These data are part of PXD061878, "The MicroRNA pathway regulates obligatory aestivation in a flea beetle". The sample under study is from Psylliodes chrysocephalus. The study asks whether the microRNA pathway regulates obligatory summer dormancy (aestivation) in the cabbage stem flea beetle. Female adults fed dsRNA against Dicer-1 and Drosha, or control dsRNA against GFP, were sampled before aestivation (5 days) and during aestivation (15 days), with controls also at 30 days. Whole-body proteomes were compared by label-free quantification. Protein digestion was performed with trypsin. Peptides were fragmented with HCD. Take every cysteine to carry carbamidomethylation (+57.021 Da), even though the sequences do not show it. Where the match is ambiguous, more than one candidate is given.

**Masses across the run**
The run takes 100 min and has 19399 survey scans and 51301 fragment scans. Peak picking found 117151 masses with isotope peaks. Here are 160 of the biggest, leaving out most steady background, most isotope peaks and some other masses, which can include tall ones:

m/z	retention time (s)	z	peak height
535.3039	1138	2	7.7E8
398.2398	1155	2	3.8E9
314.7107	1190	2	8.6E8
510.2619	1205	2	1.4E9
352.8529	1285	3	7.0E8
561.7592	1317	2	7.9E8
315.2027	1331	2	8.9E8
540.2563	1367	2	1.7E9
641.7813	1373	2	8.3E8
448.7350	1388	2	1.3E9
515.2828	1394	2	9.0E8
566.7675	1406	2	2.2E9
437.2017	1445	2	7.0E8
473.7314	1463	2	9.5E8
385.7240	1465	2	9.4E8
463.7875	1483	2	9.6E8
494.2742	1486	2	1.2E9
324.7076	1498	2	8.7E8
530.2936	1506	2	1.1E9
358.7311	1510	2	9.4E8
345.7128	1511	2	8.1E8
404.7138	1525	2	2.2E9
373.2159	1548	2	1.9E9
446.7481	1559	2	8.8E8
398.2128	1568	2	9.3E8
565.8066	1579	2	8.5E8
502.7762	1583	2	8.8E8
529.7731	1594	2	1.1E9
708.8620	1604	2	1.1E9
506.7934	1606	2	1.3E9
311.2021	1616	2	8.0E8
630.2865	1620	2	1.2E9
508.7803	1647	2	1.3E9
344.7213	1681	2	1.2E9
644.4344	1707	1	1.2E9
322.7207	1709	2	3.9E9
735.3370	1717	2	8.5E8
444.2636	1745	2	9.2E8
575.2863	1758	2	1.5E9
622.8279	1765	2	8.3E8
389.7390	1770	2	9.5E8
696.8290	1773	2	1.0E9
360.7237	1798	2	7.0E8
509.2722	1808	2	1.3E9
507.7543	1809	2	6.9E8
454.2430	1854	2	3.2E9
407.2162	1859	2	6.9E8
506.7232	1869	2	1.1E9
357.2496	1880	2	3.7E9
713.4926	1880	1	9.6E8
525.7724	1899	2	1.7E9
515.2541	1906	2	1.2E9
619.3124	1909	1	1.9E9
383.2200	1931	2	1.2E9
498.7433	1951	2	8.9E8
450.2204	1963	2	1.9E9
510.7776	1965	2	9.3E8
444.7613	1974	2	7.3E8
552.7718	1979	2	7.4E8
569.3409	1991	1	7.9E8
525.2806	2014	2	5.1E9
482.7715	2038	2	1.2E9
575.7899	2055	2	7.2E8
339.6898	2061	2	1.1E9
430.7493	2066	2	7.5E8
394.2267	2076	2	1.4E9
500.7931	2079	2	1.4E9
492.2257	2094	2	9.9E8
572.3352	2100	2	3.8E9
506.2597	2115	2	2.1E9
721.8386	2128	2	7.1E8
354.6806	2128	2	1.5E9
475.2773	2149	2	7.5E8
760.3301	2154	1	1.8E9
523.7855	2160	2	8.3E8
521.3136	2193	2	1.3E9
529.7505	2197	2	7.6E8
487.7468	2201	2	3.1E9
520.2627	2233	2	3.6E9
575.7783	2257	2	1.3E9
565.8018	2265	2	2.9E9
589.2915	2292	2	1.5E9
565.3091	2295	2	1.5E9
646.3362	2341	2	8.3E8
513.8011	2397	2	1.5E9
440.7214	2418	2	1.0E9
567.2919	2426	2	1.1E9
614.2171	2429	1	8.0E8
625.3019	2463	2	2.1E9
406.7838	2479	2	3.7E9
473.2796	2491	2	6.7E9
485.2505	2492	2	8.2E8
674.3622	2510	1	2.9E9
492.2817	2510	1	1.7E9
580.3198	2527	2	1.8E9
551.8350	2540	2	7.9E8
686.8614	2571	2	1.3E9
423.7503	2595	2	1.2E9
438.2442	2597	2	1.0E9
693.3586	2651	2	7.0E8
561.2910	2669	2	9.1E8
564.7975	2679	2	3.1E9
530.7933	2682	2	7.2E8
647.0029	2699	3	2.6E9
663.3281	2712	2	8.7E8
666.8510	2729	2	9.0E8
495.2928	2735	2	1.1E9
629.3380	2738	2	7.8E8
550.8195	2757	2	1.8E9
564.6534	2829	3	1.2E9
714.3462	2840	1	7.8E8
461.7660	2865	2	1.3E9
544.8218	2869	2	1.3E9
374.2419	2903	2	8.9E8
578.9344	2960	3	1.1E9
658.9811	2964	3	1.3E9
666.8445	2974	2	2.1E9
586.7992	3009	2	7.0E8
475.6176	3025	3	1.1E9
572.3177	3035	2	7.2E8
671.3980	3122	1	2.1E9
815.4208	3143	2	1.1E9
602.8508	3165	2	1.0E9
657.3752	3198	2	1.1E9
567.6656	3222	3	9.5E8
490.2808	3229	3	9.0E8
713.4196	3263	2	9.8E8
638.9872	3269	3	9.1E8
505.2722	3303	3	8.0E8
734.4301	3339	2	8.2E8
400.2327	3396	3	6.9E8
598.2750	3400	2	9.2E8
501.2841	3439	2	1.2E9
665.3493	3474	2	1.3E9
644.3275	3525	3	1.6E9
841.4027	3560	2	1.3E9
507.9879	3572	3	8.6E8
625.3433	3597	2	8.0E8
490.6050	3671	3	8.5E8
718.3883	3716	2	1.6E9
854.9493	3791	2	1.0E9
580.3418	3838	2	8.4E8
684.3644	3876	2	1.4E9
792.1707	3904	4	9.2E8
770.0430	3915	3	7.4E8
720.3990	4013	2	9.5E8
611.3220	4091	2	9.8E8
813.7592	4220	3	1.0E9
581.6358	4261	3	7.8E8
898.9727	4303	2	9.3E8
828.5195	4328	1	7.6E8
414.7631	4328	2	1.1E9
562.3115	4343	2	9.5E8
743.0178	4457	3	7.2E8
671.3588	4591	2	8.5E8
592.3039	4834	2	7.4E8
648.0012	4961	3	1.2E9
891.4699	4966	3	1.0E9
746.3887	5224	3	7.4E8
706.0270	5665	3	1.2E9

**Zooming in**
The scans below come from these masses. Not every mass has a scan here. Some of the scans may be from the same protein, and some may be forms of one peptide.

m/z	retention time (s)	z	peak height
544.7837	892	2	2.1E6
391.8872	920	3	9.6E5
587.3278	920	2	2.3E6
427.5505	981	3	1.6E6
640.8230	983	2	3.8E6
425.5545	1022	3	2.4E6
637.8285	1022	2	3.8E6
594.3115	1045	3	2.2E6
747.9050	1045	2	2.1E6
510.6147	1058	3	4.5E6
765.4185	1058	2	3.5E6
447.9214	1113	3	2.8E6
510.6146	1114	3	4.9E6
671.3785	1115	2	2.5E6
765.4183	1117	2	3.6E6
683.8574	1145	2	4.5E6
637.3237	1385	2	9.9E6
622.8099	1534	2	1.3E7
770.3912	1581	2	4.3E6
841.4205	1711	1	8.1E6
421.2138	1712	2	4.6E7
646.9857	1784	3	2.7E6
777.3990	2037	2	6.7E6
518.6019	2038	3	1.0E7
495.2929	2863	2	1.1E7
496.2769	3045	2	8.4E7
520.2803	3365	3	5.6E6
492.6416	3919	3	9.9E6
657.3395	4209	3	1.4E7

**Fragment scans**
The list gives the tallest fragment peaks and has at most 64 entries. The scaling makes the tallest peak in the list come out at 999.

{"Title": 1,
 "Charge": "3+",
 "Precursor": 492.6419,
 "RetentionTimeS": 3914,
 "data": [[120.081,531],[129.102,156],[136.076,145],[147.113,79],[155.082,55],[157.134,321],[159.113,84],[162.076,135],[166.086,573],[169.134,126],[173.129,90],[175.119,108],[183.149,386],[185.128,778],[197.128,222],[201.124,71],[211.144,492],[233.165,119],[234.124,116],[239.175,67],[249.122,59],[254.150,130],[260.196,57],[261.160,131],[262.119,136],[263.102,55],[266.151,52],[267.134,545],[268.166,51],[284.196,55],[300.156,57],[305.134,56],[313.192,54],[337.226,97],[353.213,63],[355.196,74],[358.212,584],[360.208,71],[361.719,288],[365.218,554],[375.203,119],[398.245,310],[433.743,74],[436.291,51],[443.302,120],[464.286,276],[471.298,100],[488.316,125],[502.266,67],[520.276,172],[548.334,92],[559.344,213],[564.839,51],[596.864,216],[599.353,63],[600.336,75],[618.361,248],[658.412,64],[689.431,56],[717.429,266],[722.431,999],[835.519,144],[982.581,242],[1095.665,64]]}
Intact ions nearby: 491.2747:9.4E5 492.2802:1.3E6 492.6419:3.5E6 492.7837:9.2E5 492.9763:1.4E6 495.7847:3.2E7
What each peak is: 120.081 [imm. F], 157.134 [a2], 175.119 [y1], 185.128 [b2], 268.166 [internal AVP], 284.196 [b3], 313.192 [y5²⁺], 358.212 [internal PLF], 361.719 [y6²⁺], 398.245 [y10³⁺], 471.298 [internal PLFI], 488.316 [y4], 548.334 [y9²⁺], 596.864 [y10²⁺], 722.431 [y6], 835.519 [y7], 982.581 [y8], 1095.665 [y9]
Top candidate: LAVPLFIPHSILR
ID confidence: firm

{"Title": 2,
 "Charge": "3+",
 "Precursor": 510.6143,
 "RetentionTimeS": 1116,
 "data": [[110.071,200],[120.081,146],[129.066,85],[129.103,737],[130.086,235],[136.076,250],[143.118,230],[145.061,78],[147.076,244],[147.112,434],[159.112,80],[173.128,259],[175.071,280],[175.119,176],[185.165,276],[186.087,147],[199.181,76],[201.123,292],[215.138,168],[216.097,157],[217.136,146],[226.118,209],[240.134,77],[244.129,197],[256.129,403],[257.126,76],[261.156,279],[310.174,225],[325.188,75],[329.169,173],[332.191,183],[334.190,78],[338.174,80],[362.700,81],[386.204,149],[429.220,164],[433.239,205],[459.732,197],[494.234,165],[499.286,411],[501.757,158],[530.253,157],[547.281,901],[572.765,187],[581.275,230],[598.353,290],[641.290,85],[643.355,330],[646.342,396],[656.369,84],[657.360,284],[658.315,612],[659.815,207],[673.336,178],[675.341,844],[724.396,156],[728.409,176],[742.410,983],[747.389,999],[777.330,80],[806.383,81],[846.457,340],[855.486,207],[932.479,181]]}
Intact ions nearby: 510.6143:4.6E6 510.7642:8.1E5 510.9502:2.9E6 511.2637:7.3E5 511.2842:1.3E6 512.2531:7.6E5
What each peak is: 120.081 [b2-H2O²⁺], 129.103 [y1-H2O], 130.086 [y1-NH3], 145.061 [internal SG], 147.112 [y1], 186.087 [internal AN], 216.097 [internal NT], 240.134 [b2-NH3], 244.129 [y2-NH3], 261.156 [y2], 329.169 [y6-H2O²⁺], 332.191 [y3], 334.190 [b6-H2O²⁺], 338.174 [y6²⁺], 362.700 [b7-H2O²⁺], 386.204 [b3], 433.239 [y4], 499.286 [b4], 530.253 [y5-NH3], 547.281 [y5], 598.353 [b5], 658.315 [y6-NH3], 675.341 [y6], 724.396 [b7-H2O], 742.410 [b7], 855.486 [b8], 932.479 [y9]
Top candidate: KQELVSGIQNTANK
ID confidence: firm

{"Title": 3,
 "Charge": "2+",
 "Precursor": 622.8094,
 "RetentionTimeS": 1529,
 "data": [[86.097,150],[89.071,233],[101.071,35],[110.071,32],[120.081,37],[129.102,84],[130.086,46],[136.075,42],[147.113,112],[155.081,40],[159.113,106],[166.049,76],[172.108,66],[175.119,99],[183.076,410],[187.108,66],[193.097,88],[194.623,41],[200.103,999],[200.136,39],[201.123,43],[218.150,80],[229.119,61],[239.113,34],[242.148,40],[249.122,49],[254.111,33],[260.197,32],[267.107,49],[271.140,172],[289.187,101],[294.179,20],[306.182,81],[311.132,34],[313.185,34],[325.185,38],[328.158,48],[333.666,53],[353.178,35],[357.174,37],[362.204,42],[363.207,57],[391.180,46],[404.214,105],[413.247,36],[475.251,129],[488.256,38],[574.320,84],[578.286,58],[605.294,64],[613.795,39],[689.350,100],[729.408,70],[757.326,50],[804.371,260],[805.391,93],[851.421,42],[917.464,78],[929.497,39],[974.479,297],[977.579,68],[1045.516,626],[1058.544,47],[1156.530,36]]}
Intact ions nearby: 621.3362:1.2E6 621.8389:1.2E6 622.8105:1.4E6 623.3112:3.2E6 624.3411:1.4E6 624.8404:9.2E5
What each peak is: 86.097 [imm. L/I], 101.071 [imm. Q], 129.102 [y1-H2O], 130.086 [y1-NH3], 147.113 [y1], 172.108 [a2], 183.076 [b2-NH3], 200.103 [b2], 201.123 [y2-NH3], 218.150 [y2], 229.119 [internal LD], 242.148 [internal AGL], 254.111 [b3-NH3], 271.140 [b3], 289.187 [y3], 311.132 [b4-NH3], 328.158 [b4], 404.214 [y4], 475.251 [y5], 574.320 [y6], 578.286 [y12-H2O²⁺], 689.350 [y7], 804.371 [y8], 917.464 [y9], 974.479 [y10], 1045.516 [y11]
Top candidate: AQAGLDDVADAAK
ID confidence: firm

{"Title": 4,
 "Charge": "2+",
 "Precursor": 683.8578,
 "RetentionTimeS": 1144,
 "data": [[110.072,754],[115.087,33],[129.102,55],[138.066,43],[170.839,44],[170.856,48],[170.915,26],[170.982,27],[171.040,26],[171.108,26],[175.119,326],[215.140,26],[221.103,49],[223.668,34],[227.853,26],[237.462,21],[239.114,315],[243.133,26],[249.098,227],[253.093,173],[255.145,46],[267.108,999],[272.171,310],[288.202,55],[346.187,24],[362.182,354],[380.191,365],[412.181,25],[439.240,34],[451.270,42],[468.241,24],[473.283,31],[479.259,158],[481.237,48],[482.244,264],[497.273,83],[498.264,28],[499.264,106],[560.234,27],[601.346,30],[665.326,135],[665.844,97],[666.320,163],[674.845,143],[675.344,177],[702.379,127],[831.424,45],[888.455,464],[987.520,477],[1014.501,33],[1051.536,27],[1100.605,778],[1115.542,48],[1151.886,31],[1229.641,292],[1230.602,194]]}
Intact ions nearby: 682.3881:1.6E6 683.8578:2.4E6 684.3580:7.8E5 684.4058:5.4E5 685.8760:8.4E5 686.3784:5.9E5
What each peak is: 110.072 [imm. H], 175.119 [y1], 215.140 [internal EI-CO], 239.114 [a2], 243.133 [internal EI], 249.098 [b2-H2O], 267.108 [b2], 362.182 [b3-H2O], 380.191 [b3], 473.283 [y4], 479.259 [b4], 601.346 [y5], 665.326 [b6], 674.845 [precursor-H2O²⁺], 675.344 [precursor-NH3²⁺], 702.379 [y6], 831.424 [y7], 888.455 [y8], 987.520 [y9], 1100.605 [y10], 1229.641 [y11]
Top candidate: HEIVGETQNLAR
ID confidence: firm

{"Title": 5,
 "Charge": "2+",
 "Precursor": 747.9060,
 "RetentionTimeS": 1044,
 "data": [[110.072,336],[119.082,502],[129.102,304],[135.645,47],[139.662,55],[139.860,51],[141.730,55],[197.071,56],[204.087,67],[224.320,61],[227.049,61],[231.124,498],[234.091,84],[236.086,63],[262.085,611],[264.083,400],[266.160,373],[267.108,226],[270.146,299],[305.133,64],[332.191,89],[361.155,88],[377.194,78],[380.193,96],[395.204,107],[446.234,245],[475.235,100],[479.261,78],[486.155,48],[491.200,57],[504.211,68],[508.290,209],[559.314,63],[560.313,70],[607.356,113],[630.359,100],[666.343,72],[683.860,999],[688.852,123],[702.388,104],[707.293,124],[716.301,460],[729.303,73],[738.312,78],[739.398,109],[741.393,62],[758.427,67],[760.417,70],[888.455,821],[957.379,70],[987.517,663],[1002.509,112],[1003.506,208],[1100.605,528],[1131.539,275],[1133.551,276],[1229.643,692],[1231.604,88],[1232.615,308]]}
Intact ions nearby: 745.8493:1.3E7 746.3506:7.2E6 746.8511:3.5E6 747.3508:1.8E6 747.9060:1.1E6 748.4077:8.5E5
Relative to scan 4, the neutral mass is about 128.10 Da heavier. The peaks in common include scan 4's y6, y8, y9, y10 and y11. Moved by the same mass: that scan's b2 to 395.204 (b3 here), b3 to 508.290 (b4 here), b4 to 607.356 (b5 here).
What each peak is: 110.072 [imm. H], 266.160 [b2], 267.108 [internal HE], 377.194 [b3-H2O], 380.193 [internal HEI], 395.204 [b3], 479.261 [internal HEIV], 508.290 [b4], 607.356 [b5], 683.860 [y12²⁺], 702.388 [y6], 739.398 [precursor-NH3²⁺], 888.455 [y8], 987.517 [y9], 1100.605 [y10], 1229.643 [y11], 1232.615 [b11-NH3]
Top candidate: KHEIVGETQNLAR
ID confidence: firm

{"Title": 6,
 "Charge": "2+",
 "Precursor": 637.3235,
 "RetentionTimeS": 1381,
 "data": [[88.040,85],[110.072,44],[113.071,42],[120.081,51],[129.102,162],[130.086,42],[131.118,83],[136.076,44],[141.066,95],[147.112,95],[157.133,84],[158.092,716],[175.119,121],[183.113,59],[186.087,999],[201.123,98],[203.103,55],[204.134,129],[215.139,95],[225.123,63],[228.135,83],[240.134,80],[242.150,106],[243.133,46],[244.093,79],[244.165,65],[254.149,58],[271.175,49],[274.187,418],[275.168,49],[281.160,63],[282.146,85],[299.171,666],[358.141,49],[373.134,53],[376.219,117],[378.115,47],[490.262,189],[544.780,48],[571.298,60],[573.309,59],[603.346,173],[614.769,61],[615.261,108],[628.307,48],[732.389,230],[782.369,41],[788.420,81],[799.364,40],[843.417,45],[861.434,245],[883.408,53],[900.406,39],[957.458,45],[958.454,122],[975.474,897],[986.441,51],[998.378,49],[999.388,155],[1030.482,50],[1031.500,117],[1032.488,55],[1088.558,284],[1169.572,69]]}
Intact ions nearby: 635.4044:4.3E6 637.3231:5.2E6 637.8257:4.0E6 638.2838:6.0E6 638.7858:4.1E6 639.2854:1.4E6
What each peak is: 129.102 [y1-H2O], 130.086 [y1-NH3], 147.112 [y1], 158.092 [a2], 186.087 [b2], 204.134 [y2], 215.139 [internal EL-CO], 225.123 [internal EL-H2O], 228.135 [internal IN], 243.133 [internal EL], 244.093 [internal NE], 271.175 [a3], 275.168 [y3], 281.160 [b3-H2O], 282.146 [b3-NH3], 299.171 [b3], 373.134 [internal NEE], 376.219 [y4], 490.262 [y5], 544.780 [y10²⁺], 571.298 [y11-H2O²⁺], 603.346 [y6], 732.389 [y7], 843.417 [y8-H2O], 861.434 [y8], 957.458 [y9-H2O], 958.454 [y9-NH3], 975.474 [y9], 1088.558 [y10]
Top candidate: NAINEELNTAGK
ID confidence: firm

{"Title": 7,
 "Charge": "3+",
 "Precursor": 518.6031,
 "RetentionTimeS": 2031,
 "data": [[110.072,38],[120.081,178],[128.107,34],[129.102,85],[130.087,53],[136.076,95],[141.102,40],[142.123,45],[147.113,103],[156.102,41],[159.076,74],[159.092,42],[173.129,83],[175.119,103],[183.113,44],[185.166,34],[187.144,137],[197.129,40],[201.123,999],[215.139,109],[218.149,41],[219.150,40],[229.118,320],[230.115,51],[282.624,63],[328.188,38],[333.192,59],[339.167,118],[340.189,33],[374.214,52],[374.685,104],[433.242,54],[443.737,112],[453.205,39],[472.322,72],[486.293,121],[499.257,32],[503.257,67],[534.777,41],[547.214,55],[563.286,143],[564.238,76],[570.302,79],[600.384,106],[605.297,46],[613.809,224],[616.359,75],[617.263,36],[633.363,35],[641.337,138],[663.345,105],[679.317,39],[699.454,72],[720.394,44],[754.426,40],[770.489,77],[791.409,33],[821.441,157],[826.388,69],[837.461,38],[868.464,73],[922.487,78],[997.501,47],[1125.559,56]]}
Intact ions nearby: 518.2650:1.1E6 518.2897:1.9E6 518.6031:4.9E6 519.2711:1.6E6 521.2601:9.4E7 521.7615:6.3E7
What each peak is: 110.072 [imm. H], 129.102 [y1-H2O], 130.087 [y1-NH3], 147.113 [y1], 159.076 [internal TG], 201.123 [a2], 218.149 [y2], 229.118 [b2], 230.115 [internal TGA], 328.188 [b3], 433.242 [y4], 499.257 [y9²⁺], 534.777 [y10²⁺], 563.286 [y11²⁺], 570.302 [y5], 605.297 [y12-NH3²⁺], 613.809 [y12²⁺], 641.337 [y6], 663.345 [y13²⁺], 754.426 [y7], 868.464 [y8], 997.501 [y9], 1125.559 [y11]
Top candidate: DIVTGAENLAHNTAK
ID confidence: firm

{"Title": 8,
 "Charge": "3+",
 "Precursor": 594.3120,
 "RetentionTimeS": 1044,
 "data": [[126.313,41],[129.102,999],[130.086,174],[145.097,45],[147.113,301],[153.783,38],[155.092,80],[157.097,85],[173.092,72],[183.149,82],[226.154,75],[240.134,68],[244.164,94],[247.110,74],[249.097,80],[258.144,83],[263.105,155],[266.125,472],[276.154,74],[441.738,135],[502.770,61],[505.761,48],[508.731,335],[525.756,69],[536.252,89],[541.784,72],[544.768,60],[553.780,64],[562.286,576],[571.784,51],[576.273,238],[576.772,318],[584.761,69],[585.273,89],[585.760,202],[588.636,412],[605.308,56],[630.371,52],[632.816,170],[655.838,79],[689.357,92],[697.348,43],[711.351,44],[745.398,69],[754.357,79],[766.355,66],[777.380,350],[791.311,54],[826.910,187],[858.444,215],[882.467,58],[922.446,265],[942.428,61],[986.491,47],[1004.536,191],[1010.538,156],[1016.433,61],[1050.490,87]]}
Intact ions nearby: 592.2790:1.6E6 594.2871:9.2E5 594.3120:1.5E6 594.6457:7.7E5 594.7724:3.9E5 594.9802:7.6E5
What each peak is: 129.102 [y1-H2O], 130.086 [y1-NH3], 147.113 [y1], 258.144 [y2-H2O], 266.125 [internal GAH], 276.154 [y2], 441.738 [y7²⁺], 505.761 [y9²⁺], 576.273 [b11²⁺], 576.772 [b11²⁺ 13C], 588.636 [precursor-NH3³⁺], 605.308 [y11²⁺], 630.371 [y5], 632.816 [b12²⁺], 655.838 [y12²⁺], 689.357 [b13²⁺], 711.351 [y13-H2O²⁺], 745.398 [y6], 777.380 [y14²⁺], 826.910 [y15²⁺], 882.467 [y7], 1010.538 [y9]
Top candidate: KVNETAQGAHDIIQEK
ID confidence: firm

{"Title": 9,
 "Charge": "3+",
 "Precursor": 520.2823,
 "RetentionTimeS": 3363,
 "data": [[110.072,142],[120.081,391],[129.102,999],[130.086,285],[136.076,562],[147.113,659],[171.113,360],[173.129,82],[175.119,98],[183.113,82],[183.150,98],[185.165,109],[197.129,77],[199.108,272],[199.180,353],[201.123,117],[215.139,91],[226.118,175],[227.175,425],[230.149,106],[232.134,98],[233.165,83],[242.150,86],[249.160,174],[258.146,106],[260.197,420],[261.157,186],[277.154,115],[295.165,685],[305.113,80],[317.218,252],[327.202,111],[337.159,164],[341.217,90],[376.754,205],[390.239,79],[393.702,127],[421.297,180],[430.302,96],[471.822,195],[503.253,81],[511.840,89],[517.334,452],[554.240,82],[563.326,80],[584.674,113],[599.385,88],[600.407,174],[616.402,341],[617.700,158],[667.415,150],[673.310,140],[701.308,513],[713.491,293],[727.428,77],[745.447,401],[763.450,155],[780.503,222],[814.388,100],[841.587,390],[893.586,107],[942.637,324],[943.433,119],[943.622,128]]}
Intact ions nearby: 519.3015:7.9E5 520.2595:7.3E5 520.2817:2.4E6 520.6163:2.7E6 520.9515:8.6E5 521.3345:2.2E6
What each peak is: 110.072 [imm. H], 120.081 [imm. F], 129.102 [y1-H2O], 130.086 [y1-NH3], 147.113 [y1], 258.146 [internal SLG], 260.197 [y2], 317.218 [y3], 430.302 [y4], 517.334 [y5], 554.240 [b5], 616.402 [y6], 673.310 [a6], 701.308 [b6], 727.428 [y7-H2O], 745.447 [y7], 814.388 [b7], 943.433 [b8]
Top candidate: LMHDGFIEVSLGLK
ID confidence: firm

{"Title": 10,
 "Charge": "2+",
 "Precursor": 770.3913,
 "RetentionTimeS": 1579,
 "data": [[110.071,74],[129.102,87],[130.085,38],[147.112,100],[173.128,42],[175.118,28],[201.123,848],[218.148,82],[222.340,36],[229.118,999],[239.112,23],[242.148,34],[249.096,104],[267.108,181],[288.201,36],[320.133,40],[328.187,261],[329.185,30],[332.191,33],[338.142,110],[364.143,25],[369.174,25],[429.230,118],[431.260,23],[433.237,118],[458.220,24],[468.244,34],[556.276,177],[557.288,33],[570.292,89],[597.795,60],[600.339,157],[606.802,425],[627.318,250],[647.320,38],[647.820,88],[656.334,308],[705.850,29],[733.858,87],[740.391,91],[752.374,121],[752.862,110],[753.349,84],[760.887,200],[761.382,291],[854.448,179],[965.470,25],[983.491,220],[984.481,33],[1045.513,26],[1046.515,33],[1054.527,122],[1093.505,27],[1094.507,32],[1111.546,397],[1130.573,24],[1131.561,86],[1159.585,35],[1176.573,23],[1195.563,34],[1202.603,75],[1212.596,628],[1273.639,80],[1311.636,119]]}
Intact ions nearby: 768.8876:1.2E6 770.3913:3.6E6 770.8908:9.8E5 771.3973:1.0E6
What each peak is: 110.071 [imm. H], 129.102 [y1-H2O], 130.085 [y1-NH3], 147.112 [y1], 201.123 [a2], 218.148 [y2], 229.118 [b2], 328.187 [b3], 429.230 [b4], 433.237 [y4], 468.244 [b5-H2O], 556.276 [y11²⁺], 557.288 [b6], 570.292 [y5], 597.795 [y12-H2O²⁺], 606.802 [y12²⁺], 627.318 [y6], 647.320 [y13-H2O²⁺], 647.820 [y13-NH3²⁺], 656.334 [y13²⁺], 740.391 [y7], 761.382 [precursor-H2O²⁺], 854.448 [y8], 965.470 [y9-H2O], 983.491 [y9], 1054.527 [y10], 1094.507 [y11-NH3], 1111.546 [y11], 1195.563 [y12-NH3], 1212.596 [y12]
Top candidate: DIVTGAENLGHNTAK
ID confidence: firm

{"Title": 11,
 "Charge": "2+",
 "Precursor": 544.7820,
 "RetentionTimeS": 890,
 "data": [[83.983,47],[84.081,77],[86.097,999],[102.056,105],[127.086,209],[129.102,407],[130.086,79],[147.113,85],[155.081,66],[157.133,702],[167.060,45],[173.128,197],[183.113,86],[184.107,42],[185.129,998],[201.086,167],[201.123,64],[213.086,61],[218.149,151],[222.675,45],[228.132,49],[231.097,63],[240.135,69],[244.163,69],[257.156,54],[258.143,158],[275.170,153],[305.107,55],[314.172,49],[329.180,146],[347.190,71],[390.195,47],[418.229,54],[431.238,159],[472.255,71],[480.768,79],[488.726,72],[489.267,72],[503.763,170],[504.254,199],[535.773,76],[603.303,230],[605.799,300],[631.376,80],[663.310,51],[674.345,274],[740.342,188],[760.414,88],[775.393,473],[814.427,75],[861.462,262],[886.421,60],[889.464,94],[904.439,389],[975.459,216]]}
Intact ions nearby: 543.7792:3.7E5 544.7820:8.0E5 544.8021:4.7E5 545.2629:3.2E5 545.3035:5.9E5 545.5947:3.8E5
What each peak is: 84.081 [imm. K-NH3], 86.097 [imm. L/I], 102.056 [imm. E], 129.102 [y1-H2O], 130.086 [y1-NH3], 147.113 [y1], 157.133 [a2], 185.129 [b2], 201.086 [internal AE], 201.123 [y2-NH3], 213.086 [internal ET-H2O], 218.149 [y2], 231.097 [internal ET], 314.172 [b3], 329.180 [y3-H2O], 347.190 [y3], 418.229 [y4], 489.267 [y5], 535.773 [precursor-H2O²⁺], 603.303 [y6], 674.345 [y7], 775.393 [y8], 886.421 [y9-H2O], 904.439 [y9], 975.459 [y10]
Top candidate: LAETANAAEAK
ID confidence: firm
Apparently also in the isolation window: GAVTEIKDQK (2+, m/z 544.80): 228.132 [b3], 275.170 [y2], 390.195 [y3], 631.376 [y5], 760.414 [y6], 814.427 [b8], 861.462 [y7]

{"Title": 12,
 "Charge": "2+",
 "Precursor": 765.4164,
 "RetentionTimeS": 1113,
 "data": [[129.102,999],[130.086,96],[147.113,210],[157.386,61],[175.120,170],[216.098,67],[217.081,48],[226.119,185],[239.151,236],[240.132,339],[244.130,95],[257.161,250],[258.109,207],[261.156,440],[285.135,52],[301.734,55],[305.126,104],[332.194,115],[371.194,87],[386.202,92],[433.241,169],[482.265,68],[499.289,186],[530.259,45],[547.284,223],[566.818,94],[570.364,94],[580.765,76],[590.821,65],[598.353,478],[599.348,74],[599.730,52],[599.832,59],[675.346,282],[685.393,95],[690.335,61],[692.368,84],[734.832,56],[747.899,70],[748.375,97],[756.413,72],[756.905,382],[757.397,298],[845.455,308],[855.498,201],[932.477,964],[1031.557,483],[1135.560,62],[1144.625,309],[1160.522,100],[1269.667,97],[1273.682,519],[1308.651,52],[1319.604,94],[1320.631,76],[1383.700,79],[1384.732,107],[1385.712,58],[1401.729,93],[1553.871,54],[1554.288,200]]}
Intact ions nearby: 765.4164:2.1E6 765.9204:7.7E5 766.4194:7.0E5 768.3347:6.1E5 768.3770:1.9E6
Same neutral mass as scan 2, in a different charge state and at about the same time. The peaks in common include that scan's b8, y1, y2, y3, y4, y5, y6 and y9.
What each peak is: 129.102 [y1-H2O], 130.086 [y1-NH3], 147.113 [y1], 216.098 [internal NT], 239.151 [b2-H2O], 240.132 [b2-NH3], 244.130 [y2-NH3], 257.161 [b2], 258.109 [internal QE], 261.156 [y2], 332.194 [y3], 371.194 [internal QEL], 386.202 [b3], 433.241 [y4], 482.265 [b4-NH3], 499.289 [b4], 530.259 [y5-NH3], 547.284 [y5], 570.364 [a5], 590.821 [b11-H2O²⁺], 598.353 [b5], 599.832 [b11²⁺], 675.346 [y6], 685.393 [b6], 692.368 [b13²⁺], 756.413 [precursor-H2O²⁺], 756.905 [precursor-NH3²⁺], 845.455 [y8], 855.498 [b8], 932.477 [y9], 1031.557 [y10], 1144.625 [y11], 1269.667 [b12], 1273.682 [y12], 1383.700 [b13], 1384.732 [y13-NH3], 1401.729 [y13]
Top candidate: KQELVSGIQNTANK
ID confidence: firm

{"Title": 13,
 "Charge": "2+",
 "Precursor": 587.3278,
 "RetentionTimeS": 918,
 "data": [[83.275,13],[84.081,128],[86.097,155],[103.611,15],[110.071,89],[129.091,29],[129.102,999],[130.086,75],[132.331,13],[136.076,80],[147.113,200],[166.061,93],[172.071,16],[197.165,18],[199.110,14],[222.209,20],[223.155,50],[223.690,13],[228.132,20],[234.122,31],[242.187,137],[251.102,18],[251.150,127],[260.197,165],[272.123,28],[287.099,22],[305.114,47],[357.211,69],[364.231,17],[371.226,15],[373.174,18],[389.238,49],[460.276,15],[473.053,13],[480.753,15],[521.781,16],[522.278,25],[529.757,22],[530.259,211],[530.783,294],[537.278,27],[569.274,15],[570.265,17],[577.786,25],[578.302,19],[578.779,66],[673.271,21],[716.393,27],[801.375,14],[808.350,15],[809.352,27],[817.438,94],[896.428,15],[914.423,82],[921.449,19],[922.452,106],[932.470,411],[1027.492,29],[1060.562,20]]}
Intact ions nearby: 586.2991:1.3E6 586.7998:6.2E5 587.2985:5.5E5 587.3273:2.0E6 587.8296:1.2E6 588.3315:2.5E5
What each peak is: 84.081 [imm. K-NH3], 86.097 [imm. L/I], 129.102 [y1-H2O], 130.086 [y1-NH3], 147.113 [y1], 242.187 [b2], 260.197 [y2], 272.123 [internal AAE], 357.211 [b3], 371.226 [y3-H2O], 389.238 [y3], 460.276 [y4], 521.781 [y10-H2O²⁺], 522.278 [y10-NH3²⁺], 530.783 [y10²⁺], 716.393 [y7], 817.438 [y8], 932.470 [y9], 1060.562 [y10]
Top candidate: IKDTANAAEIK
ID confidence: firm

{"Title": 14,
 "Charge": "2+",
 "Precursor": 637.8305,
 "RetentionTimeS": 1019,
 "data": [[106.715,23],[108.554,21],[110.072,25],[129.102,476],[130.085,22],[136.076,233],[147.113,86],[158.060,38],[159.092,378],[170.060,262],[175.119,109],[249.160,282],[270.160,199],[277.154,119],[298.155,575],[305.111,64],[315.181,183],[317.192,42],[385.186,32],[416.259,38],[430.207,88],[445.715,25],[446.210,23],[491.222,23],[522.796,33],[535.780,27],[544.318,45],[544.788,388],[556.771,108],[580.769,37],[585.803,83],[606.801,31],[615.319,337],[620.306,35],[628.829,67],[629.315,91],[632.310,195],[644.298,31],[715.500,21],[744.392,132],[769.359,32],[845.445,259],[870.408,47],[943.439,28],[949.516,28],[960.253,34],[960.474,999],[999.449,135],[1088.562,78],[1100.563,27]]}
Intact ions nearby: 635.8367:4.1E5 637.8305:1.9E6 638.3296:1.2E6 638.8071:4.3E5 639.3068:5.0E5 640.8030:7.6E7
What each peak is: 159.092 [imm. W], 175.119 [y1], 298.155 [b2-NH3], 315.181 [b2], 317.192 [y3], 416.259 [y4], 430.207 [b3], 535.780 [y10-H2O²⁺], 544.318 [y5], 544.788 [y10²⁺], 629.315 [precursor-NH3²⁺], 744.392 [y7], 845.445 [y8], 943.439 [y9-NH3], 960.474 [y9], 1088.562 [y10]
Top candidate: WKDTEAQVAAR
ID confidence: firm

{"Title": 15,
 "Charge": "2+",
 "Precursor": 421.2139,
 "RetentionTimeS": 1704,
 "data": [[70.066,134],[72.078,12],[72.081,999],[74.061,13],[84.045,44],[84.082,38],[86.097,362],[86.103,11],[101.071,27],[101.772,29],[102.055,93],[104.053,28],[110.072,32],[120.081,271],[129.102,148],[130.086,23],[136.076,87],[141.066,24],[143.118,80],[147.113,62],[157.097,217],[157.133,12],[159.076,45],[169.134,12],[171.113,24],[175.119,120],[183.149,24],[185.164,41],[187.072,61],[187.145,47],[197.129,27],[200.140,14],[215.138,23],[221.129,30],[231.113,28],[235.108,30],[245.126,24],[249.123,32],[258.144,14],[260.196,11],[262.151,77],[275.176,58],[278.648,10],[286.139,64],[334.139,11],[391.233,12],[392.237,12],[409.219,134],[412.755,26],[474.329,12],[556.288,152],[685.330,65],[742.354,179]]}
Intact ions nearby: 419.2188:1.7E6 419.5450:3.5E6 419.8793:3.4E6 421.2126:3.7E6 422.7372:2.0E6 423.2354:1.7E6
What each peak is: 72.081 [imm. V], 84.045 [imm. E-H2O], 102.055 [imm. E], 120.081 [imm. F], 129.102 [a2], 157.097 [b2], 159.076 [internal GE-CO], 175.119 [y1], 187.072 [internal GE], 235.108 [internal FS], 245.126 [y2-NH3], 258.144 [a3], 262.151 [y2], 278.648 [y4²⁺], 286.139 [b3], 334.139 [internal GEF], 409.219 [y3], 556.288 [y4], 685.330 [y5], 742.354 [y6]
Top candidate: VGEFFSR
ID confidence: firm

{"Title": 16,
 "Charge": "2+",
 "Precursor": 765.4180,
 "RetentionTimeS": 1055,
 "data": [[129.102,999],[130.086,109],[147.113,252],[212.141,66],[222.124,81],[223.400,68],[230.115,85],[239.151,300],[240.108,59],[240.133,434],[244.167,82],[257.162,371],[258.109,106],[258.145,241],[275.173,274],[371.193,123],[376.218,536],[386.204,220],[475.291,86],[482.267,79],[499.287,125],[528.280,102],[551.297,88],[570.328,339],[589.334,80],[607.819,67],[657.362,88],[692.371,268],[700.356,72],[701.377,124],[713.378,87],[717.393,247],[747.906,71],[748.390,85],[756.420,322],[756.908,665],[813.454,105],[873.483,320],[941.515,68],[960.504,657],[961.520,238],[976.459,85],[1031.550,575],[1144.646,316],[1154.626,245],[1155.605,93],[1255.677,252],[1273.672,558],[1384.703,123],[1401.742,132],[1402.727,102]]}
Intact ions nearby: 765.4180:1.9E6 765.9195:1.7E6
What each peak is: 129.102 [y1-H2O], 130.086 [y1-NH3], 147.113 [y1], 230.115 [internal TQ], 239.151 [b2-H2O], 240.133 [b2-NH3], 257.162 [b2], 258.109 [internal QE], 258.145 [y2-NH3], 275.173 [y2], 371.193 [internal QEL], 376.218 [y3], 386.204 [b3], 475.291 [y4], 482.267 [b4-NH3], 499.287 [b4], 528.280 [b10²⁺], 570.328 [b5], 589.334 [y5], 657.362 [b6], 692.371 [b13²⁺], 700.356 [y6-NH3], 701.377 [y13²⁺], 717.393 [y6], 756.420 [precursor-H2O²⁺], 756.908 [precursor-NH3²⁺], 813.454 [b8], 873.483 [y8], 941.515 [b9], 960.504 [y9], 1031.550 [y10], 1144.646 [y11], 1154.626 [b11], 1255.677 [b12], 1273.672 [y12], 1384.703 [y13-NH3], 1401.742 [y13]
Top candidate: KQELASGVQNVTQK
ID confidence: firm

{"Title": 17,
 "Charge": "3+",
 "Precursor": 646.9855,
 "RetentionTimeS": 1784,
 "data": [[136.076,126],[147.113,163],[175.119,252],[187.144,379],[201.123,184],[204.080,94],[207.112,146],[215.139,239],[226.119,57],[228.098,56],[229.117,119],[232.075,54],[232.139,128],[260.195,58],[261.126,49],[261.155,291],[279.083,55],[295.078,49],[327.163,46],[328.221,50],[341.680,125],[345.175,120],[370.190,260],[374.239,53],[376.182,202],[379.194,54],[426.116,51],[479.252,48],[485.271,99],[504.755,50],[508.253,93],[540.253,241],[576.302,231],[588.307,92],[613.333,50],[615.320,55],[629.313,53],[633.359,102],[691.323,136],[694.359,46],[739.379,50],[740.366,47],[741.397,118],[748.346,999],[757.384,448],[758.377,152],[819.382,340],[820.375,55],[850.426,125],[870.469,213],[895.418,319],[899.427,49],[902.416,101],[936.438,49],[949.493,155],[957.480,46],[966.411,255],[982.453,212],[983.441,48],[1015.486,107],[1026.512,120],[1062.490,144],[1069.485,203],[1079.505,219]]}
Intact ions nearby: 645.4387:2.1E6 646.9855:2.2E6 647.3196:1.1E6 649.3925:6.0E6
What each peak is: 147.113 [y1], 201.123 [internal LS], 229.117 [internal EV], 261.155 [y2], 341.680 [b6-H2O²⁺], 345.175 [internal SGLS], 370.190 [b7-H2O²⁺], 376.182 [y3], 379.194 [b7²⁺], 479.252 [b9²⁺], 485.271 [b4], 576.302 [y5], 613.333 [b5], 691.323 [y6], 739.379 [b7-H2O], 740.366 [b7-NH3], 748.346 [y7], 757.384 [b7], 870.469 [b8], 895.418 [y8], 982.453 [y9], 1026.512 [b10-H2O], 1069.485 [y10]
Top candidate: KQEVQSGLSSFGDSIDNK
ID confidence: firm

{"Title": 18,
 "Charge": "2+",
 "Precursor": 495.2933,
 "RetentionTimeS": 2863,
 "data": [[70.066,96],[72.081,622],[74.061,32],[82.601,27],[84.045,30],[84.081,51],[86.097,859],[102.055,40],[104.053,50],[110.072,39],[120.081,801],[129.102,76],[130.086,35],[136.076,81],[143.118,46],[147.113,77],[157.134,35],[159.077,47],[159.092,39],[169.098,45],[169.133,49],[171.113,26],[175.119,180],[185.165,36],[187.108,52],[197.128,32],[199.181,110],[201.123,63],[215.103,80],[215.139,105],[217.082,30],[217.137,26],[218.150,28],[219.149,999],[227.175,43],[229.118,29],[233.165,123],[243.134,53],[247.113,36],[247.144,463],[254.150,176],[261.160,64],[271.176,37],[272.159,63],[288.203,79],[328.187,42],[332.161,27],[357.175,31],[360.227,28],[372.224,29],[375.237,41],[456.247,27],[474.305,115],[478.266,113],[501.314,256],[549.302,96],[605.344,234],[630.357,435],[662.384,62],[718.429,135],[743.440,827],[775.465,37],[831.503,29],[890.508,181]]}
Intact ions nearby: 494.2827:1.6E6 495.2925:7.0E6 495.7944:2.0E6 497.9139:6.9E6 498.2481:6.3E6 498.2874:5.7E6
What each peak is: 72.081 [imm. V], 74.061 [imm. T], 86.097 [imm. L/I], 104.053 [imm. M], 159.077 [b2], 175.119 [y1], 254.150 [b3-H2O], 271.176 [y2-NH3], 272.159 [b3], 288.203 [y2], 375.237 [y3], 474.305 [y4], 605.344 [y5], 718.429 [y6]
Top candidate: GTLLMVSIR
ID confidence: good
Apparently also in the isolation window: VFLENVIR (2+, m/z 495.29): 247.144 [b2], 360.227 [b3], 501.314 [y4], 630.357 [y5], 743.440 [y6], 890.508 [y7]

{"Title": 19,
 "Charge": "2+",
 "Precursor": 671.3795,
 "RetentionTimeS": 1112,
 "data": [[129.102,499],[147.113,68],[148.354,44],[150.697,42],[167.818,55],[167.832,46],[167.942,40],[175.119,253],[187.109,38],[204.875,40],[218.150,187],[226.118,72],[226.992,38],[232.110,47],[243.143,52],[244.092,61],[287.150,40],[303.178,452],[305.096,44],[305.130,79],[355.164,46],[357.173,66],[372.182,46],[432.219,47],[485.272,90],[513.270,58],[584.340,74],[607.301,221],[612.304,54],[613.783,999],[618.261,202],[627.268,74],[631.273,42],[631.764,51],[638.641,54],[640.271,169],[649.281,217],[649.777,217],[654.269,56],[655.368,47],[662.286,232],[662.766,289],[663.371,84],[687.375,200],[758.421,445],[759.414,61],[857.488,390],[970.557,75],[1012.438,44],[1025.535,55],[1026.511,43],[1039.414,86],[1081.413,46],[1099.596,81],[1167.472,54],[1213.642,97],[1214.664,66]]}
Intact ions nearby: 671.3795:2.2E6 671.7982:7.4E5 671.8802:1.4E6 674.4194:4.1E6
What each peak is: 129.102 [y1-H2O], 147.113 [y1], 218.150 [y2], 226.118 [b2-NH3], 243.143 [b2], 355.164 [b3-NH3], 357.173 [internal NEL], 372.182 [b3], 485.272 [b4], 513.270 [b10²⁺], 584.340 [b5], 655.368 [b6], 687.375 [y7], 758.421 [y8], 857.488 [y9], 970.557 [y10], 1025.535 [b10], 1099.596 [y11], 1213.642 [y12]
Top candidate: KNELVAGAQNVAK
ID confidence: firm

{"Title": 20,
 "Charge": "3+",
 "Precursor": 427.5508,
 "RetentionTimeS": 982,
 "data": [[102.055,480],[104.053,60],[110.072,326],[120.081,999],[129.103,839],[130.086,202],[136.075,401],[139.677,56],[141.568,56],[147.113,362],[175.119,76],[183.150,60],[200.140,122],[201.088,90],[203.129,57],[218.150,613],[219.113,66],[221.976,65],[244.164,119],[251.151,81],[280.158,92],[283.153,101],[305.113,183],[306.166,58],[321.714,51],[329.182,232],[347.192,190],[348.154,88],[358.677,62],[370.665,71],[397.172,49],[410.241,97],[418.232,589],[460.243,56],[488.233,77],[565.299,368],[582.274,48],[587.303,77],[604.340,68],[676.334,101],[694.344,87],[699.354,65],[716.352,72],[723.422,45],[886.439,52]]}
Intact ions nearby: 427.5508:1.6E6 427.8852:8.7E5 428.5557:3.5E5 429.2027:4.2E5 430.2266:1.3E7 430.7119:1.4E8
What each peak is: 102.055 [imm. E], 120.081 [imm. F], 129.103 [y1-H2O], 130.086 [y1-NH3], 147.113 [y1], 200.140 [y2-H2O], 201.088 [internal AE], 218.150 [y2], 219.113 [internal FA], 283.153 [y5²⁺], 329.182 [y3-H2O], 347.192 [y3], 348.154 [internal EFA], 358.677 [b6²⁺], 418.232 [y4], 488.233 [internal KETE], 565.299 [y5], 587.303 [b5], 676.334 [y6-H2O], 694.344 [y6], 716.352 [b6]
Top candidate: VKETEEFAEAK
ID confidence: firm

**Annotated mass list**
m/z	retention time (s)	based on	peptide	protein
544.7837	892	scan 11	LAETANAAEAK	Uncharacterized protein (A0A9P0GE83)
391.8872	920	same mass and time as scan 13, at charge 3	IKDTANAAEIK	Uncharacterized protein (A0A9P0GE83)
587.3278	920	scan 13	IKDTANAAEIK	Uncharacterized protein (A0A9P0GE83)
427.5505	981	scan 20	VKETEEFAEAK	Uncharacterized protein (A0A9P0GE83)
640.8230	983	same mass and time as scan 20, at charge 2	VKETEEFAEAK	Uncharacterized protein (A0A9P0GE83)
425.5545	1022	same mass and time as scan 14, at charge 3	WKDTEAQVAAR	Uncharacterized protein (A0A9P0GE83)
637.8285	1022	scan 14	WKDTEAQVAAR	Uncharacterized protein (A0A9P0GE83)
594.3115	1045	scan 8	KVNETAQGAHDIIQEK	Uncharacterized protein (A0A9P0GE83)
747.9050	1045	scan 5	KHEIVGETQNLAR	Uncharacterized protein (A0A9P0GE83)
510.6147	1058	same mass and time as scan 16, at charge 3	KQELASGVQNVTQK	Uncharacterized protein (A0A9P0GE83)
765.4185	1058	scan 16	KQELASGVQNVTQK	Uncharacterized protein (A0A9P0GE83)
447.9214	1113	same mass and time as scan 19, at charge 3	KNELVAGAQNVAK	Uncharacterized protein (A0A9P0GE83)
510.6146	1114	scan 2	KQELVSGIQNTANK	Uncharacterized protein (A0A9P0GE83)
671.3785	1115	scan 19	KNELVAGAQNVAK	Uncharacterized protein (A0A9P0GE83)
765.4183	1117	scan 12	KQELVSGIQNTANK	Uncharacterized protein (A0A9P0GE83)
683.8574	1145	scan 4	HEIVGETQNLAR	Uncharacterized protein (A0A9P0GE83)
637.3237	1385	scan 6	NAINEELNTAGK	Uncharacterized protein (A0A9P0GE83)
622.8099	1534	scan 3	AQAGLDDVADAAK	Uncharacterized protein (A0A9P0GE83)
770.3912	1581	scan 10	DIVTGAENLGHNTAK	Uncharacterized protein (A0A9P0GE83)
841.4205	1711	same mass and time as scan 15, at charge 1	VGEFFSR	Uncharacterized protein (A0A9P0GE83)
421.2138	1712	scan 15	VGEFFSR	Uncharacterized protein (A0A9P0GE83)
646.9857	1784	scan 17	KQEVQSGLSSFGDSIDNK	Uncharacterized protein (A0A9P0GE83)
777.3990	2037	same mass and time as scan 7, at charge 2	DIVTGAENLAHNTAK	Uncharacterized protein (A0A9P0GE83)
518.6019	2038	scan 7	DIVTGAENLAHNTAK	Uncharacterized protein (A0A9P0GE83)
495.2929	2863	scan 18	GTLLMVSIR	Cytochrome P450 (A0A9P0CK57)
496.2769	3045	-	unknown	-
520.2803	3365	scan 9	LMHDGFIEVSLGLK	Cytochrome P450 (A0A9P0CK57)
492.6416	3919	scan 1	LAVPLFIPHSILR	Cytochrome P450 (A0A9P0CK57)
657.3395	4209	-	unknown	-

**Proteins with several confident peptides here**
- Scans 1, 9 and 18: 3 peptides of Cytochrome P450 (PSYICH_LOCUS2477, A0A9P0CK57). These scans cover residues 149-162, 225-237 and 394-402 of its 502 residues.
- Scans 2, 3, 4, 5, 6, 7, 8, 10, 11, 12, 13, 14, 15, 16, 17, 19 and 20: 16 peptides of Uncharacterized protein (PSYICH_LOCUS7382, A0A9P0GE83). These scans cover residues 14-20, 67-94, 124-145, 226-238, 244-254, 257-271, 306-319, 410-424, 856-866, 918-931, 958-970, 1053-1070 and 1107-1119 of its 1130 residues.